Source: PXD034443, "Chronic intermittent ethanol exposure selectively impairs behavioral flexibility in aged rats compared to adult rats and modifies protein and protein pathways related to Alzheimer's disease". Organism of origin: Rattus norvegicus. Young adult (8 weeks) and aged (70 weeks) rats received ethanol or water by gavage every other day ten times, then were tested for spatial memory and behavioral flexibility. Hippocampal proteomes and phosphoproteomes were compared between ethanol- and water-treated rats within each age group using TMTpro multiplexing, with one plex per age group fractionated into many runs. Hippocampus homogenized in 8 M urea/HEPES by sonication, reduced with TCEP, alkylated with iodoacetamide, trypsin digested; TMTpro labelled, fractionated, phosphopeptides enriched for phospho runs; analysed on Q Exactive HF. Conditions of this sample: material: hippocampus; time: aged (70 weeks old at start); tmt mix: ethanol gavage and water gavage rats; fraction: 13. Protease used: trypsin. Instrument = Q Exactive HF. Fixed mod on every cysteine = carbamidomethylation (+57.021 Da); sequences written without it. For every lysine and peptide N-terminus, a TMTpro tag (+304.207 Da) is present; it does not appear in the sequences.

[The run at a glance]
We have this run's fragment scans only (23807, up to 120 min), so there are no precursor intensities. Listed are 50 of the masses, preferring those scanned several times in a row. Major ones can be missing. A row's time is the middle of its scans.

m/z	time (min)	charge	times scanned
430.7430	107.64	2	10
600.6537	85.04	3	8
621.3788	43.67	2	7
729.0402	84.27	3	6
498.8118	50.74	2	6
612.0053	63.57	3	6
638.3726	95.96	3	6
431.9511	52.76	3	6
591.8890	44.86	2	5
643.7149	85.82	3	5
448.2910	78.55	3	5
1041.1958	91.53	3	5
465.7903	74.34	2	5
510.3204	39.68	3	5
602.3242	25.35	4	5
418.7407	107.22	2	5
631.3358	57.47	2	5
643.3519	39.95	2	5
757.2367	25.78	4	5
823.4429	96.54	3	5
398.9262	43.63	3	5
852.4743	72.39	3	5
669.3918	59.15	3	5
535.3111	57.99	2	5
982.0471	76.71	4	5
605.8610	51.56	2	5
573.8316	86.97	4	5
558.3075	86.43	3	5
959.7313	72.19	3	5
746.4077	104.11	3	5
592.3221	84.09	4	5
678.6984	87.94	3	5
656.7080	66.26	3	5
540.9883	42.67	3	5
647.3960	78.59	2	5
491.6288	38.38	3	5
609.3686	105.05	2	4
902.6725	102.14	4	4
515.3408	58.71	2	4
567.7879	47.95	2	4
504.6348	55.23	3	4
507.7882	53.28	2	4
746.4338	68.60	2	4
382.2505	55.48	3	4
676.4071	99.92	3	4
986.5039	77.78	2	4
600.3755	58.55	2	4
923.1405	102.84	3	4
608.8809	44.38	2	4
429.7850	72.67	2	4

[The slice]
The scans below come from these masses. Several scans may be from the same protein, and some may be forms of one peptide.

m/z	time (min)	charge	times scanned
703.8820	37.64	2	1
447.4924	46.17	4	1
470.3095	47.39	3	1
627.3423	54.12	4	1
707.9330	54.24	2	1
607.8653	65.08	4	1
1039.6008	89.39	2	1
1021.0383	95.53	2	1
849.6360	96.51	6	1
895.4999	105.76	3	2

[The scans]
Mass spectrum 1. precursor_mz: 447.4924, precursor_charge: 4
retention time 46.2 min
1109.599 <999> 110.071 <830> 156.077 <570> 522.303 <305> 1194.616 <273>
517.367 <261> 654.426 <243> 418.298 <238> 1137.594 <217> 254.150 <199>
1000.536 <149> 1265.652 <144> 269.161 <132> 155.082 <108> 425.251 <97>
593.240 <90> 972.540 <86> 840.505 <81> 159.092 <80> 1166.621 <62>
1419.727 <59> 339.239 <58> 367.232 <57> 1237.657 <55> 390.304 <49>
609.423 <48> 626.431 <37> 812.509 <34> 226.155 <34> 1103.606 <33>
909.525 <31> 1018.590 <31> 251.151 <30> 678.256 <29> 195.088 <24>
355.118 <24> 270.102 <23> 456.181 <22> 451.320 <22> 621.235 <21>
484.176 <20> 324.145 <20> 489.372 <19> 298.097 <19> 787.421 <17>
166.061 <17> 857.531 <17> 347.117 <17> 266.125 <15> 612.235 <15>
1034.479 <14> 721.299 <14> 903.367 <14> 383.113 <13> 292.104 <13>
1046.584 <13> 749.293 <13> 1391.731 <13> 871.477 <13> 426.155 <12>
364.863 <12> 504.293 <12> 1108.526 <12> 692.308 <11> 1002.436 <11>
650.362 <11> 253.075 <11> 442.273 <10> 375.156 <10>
Labelled peaks:
y1 156.077
y2 269.161
y4 425.251
y5 522.303
y7 650.362
y8 787.421
b1 418.298
b2 517.367
b3 654.426
b4 840.505
b5 1000.536
b6 1137.594
b7 1194.616
b8 1265.652
b10 1419.727
y2-H2O 251.151
a1 390.304
a2 489.372
a3 626.431
a4 812.509
a5 972.540
a6 1109.599
a7 1166.621
a8 1237.657
a10 1391.731
int(PG) 155.082
int(HG) 195.088
int(PGV) 254.150
int(HGA) 266.125
int(CH-CO) 270.102
int(CH) 298.097
int(HW) 324.145
int(WC) 347.117
int(CHG) 355.118
int(PGVI) 367.232
int(CHGA) 426.155
int(HWC) 484.176
int(HWCH) 621.235
imm. H 110.071
imm. W 159.092
Best hit: LVHWCHGAPGVIH [very strong, 99%]
From: LanC like glutathione S-transferase 2 (Lancl2, A0ABK0LJ32)

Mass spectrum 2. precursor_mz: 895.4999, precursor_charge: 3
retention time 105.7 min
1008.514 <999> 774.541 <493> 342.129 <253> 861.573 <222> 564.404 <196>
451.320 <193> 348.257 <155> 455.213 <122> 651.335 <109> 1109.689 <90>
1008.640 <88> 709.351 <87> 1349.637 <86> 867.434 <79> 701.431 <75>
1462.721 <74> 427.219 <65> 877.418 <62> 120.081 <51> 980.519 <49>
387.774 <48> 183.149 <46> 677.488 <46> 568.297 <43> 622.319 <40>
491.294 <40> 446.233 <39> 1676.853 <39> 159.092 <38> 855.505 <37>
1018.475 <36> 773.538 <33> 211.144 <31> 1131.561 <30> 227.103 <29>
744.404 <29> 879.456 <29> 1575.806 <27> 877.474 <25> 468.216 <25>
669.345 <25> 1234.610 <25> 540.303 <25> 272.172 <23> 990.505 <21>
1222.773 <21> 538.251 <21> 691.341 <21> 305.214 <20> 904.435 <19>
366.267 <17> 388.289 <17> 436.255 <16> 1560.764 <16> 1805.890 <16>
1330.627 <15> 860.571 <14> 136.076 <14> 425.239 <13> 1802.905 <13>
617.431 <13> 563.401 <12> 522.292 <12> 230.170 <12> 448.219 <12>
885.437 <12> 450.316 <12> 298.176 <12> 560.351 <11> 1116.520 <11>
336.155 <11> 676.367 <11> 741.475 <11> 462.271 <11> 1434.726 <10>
Labelled peaks:
y1 451.320
y2 564.404
y3 677.488
y4 774.541
y4++ 387.774
y5 861.573
y6 1008.640
y7 1109.689
y8 1222.773
b1 436.255
b3 622.319
b4 709.351
b6 1008.514
b8 1234.610
b9 1349.637
b10 1462.721
b11 1575.806
b12 1676.853
b4-H2O 691.341
b5-H2O 877.418
b6-H2O 990.505
a6 980.519
a10 1434.726
int(IP-CO) 183.149
int(IP) 211.144
int(PE) 227.103
int(SPI) 298.176
int(TFS) 336.155
int(PED) 342.129
int(IPED) 455.213
int(PEDLL) 568.297
int(PEDLLT) 669.345
imm. F 120.081
imm. W 159.092
intact tag 305.214
Best hit: MGESWIPEDLLTFSPILK [very strong, 99%]
From: COX15 homolog, cytochrome c oxidase assembly protein (Yeast), isoform CRA_a (Cox15, A6JHD6)

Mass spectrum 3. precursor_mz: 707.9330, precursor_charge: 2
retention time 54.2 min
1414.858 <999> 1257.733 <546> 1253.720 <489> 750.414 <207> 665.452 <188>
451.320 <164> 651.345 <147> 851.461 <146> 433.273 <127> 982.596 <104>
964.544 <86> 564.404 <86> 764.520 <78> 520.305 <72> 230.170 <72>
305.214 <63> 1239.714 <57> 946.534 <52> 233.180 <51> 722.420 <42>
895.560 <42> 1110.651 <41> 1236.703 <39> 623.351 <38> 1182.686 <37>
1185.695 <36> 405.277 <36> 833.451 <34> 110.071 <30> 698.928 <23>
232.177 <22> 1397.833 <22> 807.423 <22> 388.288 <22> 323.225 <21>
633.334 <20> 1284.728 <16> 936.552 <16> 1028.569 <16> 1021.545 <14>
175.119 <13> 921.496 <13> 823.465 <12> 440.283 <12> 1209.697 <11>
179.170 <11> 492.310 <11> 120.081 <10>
Labelled peaks:
y1 451.320
y2 564.404
y3 665.452
y4 764.520
y5 895.560
y6 982.596
b1 433.273
b2 520.305
b3 651.345
b4 750.414
b5 851.461
b6 964.544
b3-H2O 633.334
b5-H2O 833.451
b6-H2O 946.534
a1 405.277
a2 492.310
a3 623.351
a4 722.420
a5 823.465
a6 936.552
p-H2O++ 698.928
p 1414.858
intact tag 305.214
Best hit: QSMVTLK [very strong, 99%]
From: Deubiquitinating protein VCPIP1 (Vcpip1, Q8CF97)

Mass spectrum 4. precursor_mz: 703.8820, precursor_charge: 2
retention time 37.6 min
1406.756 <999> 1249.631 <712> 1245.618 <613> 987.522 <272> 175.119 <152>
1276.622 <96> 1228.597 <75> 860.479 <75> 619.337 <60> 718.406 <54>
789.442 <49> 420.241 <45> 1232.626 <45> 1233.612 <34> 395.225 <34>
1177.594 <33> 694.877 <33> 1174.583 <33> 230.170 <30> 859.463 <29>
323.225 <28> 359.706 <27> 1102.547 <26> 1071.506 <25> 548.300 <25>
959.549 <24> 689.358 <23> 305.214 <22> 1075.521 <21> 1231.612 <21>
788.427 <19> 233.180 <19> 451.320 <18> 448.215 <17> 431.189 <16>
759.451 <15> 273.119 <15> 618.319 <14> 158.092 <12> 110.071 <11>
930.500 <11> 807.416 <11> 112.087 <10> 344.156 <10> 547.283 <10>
Labelled peaks:
y1 175.119
y4 448.215
y5 547.283
y6 618.319
y7 689.358
y8 788.427
y9 859.463
y10 930.500
y11 987.522
b1 420.241
b3 548.300
b4 619.337
b5 718.406
b6 789.442
b7 860.479
b8 959.549
y1-NH3 158.092
y2-NH3 273.119
y3-NH3 344.156
y4-NH3 431.189
p-H2O++ 694.877
p 1406.756
imm. R-NH3 112.087
intact tag 305.214
Best hit: DGAAVAAVSADR [very strong, 99%]
From: Gap junction gamma-2 protein (Gjc2, Q80XF7)

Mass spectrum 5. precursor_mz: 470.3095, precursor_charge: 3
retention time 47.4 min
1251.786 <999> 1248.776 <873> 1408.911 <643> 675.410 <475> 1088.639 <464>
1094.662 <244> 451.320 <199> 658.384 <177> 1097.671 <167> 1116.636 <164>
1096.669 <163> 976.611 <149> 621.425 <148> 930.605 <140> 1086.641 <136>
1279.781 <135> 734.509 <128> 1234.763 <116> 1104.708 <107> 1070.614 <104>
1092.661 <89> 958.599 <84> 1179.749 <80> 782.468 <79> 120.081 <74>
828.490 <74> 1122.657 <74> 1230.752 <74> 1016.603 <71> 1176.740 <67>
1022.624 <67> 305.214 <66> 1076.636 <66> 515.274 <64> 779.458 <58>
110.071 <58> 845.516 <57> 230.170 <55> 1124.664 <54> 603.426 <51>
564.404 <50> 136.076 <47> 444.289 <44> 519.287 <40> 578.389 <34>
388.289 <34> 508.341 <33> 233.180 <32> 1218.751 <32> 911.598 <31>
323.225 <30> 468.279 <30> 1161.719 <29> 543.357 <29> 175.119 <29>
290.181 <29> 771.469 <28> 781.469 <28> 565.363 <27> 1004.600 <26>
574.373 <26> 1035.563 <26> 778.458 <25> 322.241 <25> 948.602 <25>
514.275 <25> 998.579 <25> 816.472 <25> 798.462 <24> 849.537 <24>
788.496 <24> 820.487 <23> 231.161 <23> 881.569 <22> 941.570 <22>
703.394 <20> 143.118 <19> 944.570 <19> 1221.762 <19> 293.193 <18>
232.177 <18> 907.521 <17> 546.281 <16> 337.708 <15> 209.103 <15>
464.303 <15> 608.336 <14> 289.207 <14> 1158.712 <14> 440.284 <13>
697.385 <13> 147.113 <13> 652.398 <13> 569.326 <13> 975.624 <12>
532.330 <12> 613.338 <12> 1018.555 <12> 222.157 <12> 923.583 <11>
Labelled peaks:
y1 451.320
y2 564.404
y3 621.425
y4 734.509
y5 849.537
y6 948.602
b1++ 231.161
b3 675.410
b4 788.496
b5 845.516
b6 958.599
b2-NH3 543.357
b3-NH3 658.384
b4-NH3 771.469
b5-NH3 828.490
b6-NH3 941.570
a6 930.605
p-H2O+++ 464.303
p 1408.911
intact tag 305.214
Best hit: RVDIGLK [weak, 50%]; else RVDLGIK [weak, 50%]
I/L variants: identical fragment masses.
From: TBC1 domain family member 9B (Tbc1d9b, F1LRL4)

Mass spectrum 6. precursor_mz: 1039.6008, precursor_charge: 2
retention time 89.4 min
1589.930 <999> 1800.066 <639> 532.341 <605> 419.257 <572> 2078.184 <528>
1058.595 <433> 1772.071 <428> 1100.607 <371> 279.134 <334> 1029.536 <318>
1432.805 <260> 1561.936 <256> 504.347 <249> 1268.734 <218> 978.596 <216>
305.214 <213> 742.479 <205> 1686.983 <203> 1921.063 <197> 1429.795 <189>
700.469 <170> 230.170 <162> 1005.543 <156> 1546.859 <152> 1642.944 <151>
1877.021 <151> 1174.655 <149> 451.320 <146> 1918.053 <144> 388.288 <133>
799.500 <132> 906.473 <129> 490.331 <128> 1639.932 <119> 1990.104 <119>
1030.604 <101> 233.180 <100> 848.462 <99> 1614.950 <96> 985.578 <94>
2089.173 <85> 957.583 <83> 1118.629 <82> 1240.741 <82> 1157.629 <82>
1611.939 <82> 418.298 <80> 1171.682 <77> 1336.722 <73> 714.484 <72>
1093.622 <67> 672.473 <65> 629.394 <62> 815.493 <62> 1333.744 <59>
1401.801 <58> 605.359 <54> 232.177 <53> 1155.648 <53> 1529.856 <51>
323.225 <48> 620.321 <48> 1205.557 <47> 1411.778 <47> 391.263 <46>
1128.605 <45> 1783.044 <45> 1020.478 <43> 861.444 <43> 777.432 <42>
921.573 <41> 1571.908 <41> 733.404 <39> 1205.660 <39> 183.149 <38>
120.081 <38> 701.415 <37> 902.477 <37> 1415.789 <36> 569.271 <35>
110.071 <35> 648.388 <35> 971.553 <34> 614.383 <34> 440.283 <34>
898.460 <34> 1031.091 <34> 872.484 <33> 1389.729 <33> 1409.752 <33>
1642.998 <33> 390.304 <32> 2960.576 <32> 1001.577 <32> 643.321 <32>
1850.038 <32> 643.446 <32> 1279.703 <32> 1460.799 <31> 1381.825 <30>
Labelled peaks:
y2 279.134
y5 921.573
y6 978.596
y7 1093.622
y8 1279.703
y9 1336.722
y11 1546.859
b1 419.257
b2 532.341
b3 629.394
b4 742.479
b5 799.500
b6 985.578
b7 1100.607
b8 1157.629
b9 1589.930
b10 1686.983
b11 1800.066
b9-H2O 1571.908
b11-NH3 1783.044
a1 391.263
a2 504.347
a4 714.484
a6 957.583
a9 1561.936
a11 1772.071
p-H2O++ 1030.604
p-NH3++ 1031.091
p 2078.184
int(GK) 490.331
int(PLGWD) 569.271
int(DGK) 605.359
int(KPI) 643.446
int(GKPI) 700.469
intact tag 305.214
Best hit: NLPLGWDGKPIPY [very strong, 99%]
From: Splicing factor 3a, subunit 3 (Sf3a3, Q4KLI7)

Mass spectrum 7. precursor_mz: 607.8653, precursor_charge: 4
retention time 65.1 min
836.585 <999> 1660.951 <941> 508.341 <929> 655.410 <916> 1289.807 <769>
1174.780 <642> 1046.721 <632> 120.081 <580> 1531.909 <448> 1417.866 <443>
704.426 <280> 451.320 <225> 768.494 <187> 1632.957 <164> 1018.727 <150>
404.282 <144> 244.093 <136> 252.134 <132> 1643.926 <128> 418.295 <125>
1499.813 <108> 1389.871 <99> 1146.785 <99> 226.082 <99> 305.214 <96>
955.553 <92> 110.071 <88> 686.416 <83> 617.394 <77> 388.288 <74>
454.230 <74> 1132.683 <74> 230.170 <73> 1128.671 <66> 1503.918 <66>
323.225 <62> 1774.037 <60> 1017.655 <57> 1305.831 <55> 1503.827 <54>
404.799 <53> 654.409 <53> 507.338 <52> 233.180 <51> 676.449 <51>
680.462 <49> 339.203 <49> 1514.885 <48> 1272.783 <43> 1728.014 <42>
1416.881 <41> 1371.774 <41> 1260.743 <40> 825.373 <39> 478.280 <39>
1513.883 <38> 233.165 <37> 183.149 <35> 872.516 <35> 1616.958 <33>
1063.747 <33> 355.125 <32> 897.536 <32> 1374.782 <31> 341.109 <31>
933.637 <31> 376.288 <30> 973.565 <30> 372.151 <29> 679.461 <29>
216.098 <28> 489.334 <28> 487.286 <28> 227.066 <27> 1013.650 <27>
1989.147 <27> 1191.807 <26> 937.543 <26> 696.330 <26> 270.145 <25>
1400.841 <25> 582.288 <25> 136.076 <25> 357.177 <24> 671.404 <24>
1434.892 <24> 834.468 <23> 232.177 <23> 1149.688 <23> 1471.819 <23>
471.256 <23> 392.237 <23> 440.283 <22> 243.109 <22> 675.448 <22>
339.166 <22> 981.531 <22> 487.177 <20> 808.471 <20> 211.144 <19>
Labelled peaks:
y1 451.320
y2 508.341
y3 655.410
y4 768.494
y5 897.536
b1 404.282
b2 836.585
b3 933.637
b4 1046.721
b5 1174.780
b6 1289.807
b7 1417.866
b8 1531.909
b9 1660.951
b10 1774.037
b6-NH3 1272.783
b7-NH3 1400.841
b8-NH3 1514.885
b9-NH3 1643.926
a1 376.288
a4 1018.727
a5 1146.785
a7 1389.871
a8 1503.918
a9 1632.957
int(PL-CO) 183.149
int(PL) 211.144
int(QD-CO) 216.098
int(QN) 243.109
int(QD) 244.093
int(PLQ) 339.203
int(LQD) 357.177
int(QDQ) 372.151
int(PLQD) 454.230
int(DQNE) 487.177
int(PLQDQ) 582.288
int(PLQDQN) 696.330
imm. F 120.081
intact tag 305.214
Best hit: VKPLQDQNELFGK [very strong, 99%]
From: Splicing factor 3a, subunit 3 (Sf3a3, Q4KLI7)

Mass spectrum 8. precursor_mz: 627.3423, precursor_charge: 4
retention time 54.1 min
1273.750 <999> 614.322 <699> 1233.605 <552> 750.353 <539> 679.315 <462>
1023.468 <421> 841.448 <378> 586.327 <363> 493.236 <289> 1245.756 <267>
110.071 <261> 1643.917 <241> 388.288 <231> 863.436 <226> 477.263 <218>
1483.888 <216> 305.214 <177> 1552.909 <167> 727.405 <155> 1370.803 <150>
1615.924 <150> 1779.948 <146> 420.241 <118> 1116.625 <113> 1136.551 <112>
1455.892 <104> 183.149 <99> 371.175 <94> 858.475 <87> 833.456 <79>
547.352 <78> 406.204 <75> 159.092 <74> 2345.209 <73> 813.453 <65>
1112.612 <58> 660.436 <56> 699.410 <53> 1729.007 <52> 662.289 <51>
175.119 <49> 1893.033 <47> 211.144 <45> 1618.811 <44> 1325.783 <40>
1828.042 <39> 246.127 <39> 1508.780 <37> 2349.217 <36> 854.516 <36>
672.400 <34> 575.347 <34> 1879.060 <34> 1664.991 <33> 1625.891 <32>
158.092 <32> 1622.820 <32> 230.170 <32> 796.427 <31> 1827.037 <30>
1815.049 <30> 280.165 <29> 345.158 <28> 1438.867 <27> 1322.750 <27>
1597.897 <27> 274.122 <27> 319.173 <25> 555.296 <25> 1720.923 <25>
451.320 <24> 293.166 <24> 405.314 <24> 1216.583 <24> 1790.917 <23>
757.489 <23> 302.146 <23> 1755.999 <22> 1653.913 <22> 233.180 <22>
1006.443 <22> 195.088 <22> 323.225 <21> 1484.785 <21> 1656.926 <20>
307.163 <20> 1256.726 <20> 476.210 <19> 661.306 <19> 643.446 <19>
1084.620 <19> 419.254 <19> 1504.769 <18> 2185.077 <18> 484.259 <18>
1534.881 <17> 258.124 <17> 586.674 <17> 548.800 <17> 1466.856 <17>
Labelled peaks:
y1 175.119
y3 319.173
y4 406.204
y5 493.236
y6 679.315
y7 750.353
y8 863.436
y9 1023.468
y10 1136.551
y11 1233.605
y12++ 833.456
y13 1779.948
y14 1893.033
b1 420.241
b2 477.263
b3 614.322
b4 727.405
b5 841.448
b6 1273.750
b7 1370.803
b8 1483.888
b9 1643.917
b11 1828.042
y1-NH3 158.092
y3-NH3 302.146
y5-NH3 476.210
y6-H2O 661.306
y6-NH3 662.289
y9-NH3 1006.443
y11-NH3 1216.583
b6-NH3 1256.726
b8-NH3 1466.856
b9-H2O++ 813.453
a3 586.327
a4 699.410
a6 1245.756
a8 1455.892
a9 1615.924
int(PI-CO) 183.149
int(GH) 195.088
int(PI) 211.144
int(IC-CO) 246.127
int(AW) 258.124
int(IC) 274.122
int(CIA) 345.158
int(PIC) 371.175
int(PICI) 484.259
int(NK) 547.352
int(PICIA) 555.296
int(KPI) 643.446
int(LNK) 660.436
int(LNKP) 757.489
imm. H 110.071
imm. W 159.092
intact tag 305.214
Best hit: DGHLNKPICIAWSSSGR [very strong, 99%]
From: Deubiquitinating protein VCPIP1 (Vcpip1, Q8CF97)

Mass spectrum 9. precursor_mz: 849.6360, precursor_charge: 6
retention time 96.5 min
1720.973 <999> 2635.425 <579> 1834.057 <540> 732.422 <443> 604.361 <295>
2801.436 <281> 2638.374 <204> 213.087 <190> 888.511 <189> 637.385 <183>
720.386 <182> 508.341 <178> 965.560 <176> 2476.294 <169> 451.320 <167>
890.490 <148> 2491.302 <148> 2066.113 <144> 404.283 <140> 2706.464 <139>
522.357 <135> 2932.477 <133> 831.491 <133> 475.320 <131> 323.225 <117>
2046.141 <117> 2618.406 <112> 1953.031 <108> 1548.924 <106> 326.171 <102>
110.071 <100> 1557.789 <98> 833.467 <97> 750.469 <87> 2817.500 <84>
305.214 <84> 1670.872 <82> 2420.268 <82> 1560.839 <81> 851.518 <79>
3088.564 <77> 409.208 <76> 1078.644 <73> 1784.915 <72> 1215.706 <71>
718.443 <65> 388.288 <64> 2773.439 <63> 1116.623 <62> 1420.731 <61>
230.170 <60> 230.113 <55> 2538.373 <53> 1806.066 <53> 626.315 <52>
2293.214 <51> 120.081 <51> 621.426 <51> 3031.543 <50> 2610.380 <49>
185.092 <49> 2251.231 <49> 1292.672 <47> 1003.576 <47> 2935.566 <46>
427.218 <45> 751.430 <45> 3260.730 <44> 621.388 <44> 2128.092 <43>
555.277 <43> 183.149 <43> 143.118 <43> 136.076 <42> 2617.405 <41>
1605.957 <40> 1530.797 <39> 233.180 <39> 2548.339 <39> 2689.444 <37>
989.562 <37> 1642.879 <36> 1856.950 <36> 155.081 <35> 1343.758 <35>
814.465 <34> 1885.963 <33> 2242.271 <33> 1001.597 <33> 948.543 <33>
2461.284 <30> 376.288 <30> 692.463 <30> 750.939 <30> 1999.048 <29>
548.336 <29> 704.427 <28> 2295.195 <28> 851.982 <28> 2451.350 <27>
Labelled peaks: none
Best hit: unidentified

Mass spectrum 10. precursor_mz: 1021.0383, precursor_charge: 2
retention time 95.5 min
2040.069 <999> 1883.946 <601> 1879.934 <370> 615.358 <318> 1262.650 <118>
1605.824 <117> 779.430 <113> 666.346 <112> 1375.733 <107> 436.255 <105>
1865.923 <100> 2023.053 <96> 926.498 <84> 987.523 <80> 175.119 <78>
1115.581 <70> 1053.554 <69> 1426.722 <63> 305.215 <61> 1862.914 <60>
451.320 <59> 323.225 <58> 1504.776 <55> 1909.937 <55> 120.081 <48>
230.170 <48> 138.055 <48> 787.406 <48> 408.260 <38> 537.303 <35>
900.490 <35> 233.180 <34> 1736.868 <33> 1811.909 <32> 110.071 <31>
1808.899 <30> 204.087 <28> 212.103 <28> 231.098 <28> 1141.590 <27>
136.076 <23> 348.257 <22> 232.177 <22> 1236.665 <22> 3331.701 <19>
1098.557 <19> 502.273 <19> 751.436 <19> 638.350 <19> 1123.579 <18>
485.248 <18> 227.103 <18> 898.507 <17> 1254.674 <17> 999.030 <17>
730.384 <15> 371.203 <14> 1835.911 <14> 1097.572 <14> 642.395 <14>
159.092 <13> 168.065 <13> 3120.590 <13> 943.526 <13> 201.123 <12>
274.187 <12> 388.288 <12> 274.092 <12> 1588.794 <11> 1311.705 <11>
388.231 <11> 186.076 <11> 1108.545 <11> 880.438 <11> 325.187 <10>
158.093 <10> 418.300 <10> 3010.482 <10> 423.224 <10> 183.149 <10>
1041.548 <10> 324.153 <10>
Labelled peaks:
y1 175.119
y2 274.187
y3 388.231
y4 502.273
y5 615.358
y6 730.384
y7 787.406
y8 900.490
y9 987.523
y10 1115.581
y11 1262.650
y12 1375.733
y13 1504.776
y14 1605.824
b1 436.255
b2 537.303
b3 666.346
b4 779.430
b5 926.498
b7 1141.590
b8 1254.674
b9 1311.705
b10 1426.722
y1-NH3 158.093
y3-NH3 371.203
y4-NH3 485.248
y10-H2O 1097.572
y10-NH3 1098.557
y14-NH3 1588.794
b7-H2O 1123.579
b8-H2O 1236.665
a1 408.260
a3 638.350
a4 751.436
a5 898.507
imm. F 120.081
intact tag 305.215
Best hit: MTELFQSLGDLNNVR [very strong, 99%]
From: Utrophin (Utrn, G3V7L1)

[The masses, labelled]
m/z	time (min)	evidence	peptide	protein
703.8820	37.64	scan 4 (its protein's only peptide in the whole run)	DGAAVAAVSADR	Gjc2 (rests on one peptide)
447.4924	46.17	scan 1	LVHWCHGAPGVIH	Lancl2
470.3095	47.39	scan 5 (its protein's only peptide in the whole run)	RVDIGLK (I or L uncertain)	Tbc1d9b (rests on one peptide)
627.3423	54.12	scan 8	DGHLNKPICIAWSSSGR	Vcpip1
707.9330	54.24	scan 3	QSMVTLK	Vcpip1
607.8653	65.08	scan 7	VKPLQDQNELFGK	Sf3a3
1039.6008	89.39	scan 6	NLPLGWDGKPIPY	Sf3a3
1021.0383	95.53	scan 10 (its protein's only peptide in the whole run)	MTELFQSLGDLNNVR	Utrn (rests on one peptide)
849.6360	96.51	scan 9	unlabelled	-
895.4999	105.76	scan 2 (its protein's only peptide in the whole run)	MGESWIPEDLLTFSPILK	Cox15 (rests on one peptide)

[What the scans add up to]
- Scans 3 and 8: 2 peptides of Deubiquitinating protein VCPIP1 (Vcpip1, Q8CF97). These scans cover residues 335-351 and 785-791 of its 1221 residues.
- Scans 6 and 7: 2 peptides of Splicing factor 3a, subunit 3 (Sf3a3, Q4KLI7). These scans cover residues 200-212 and 382-394 of its 501 residues.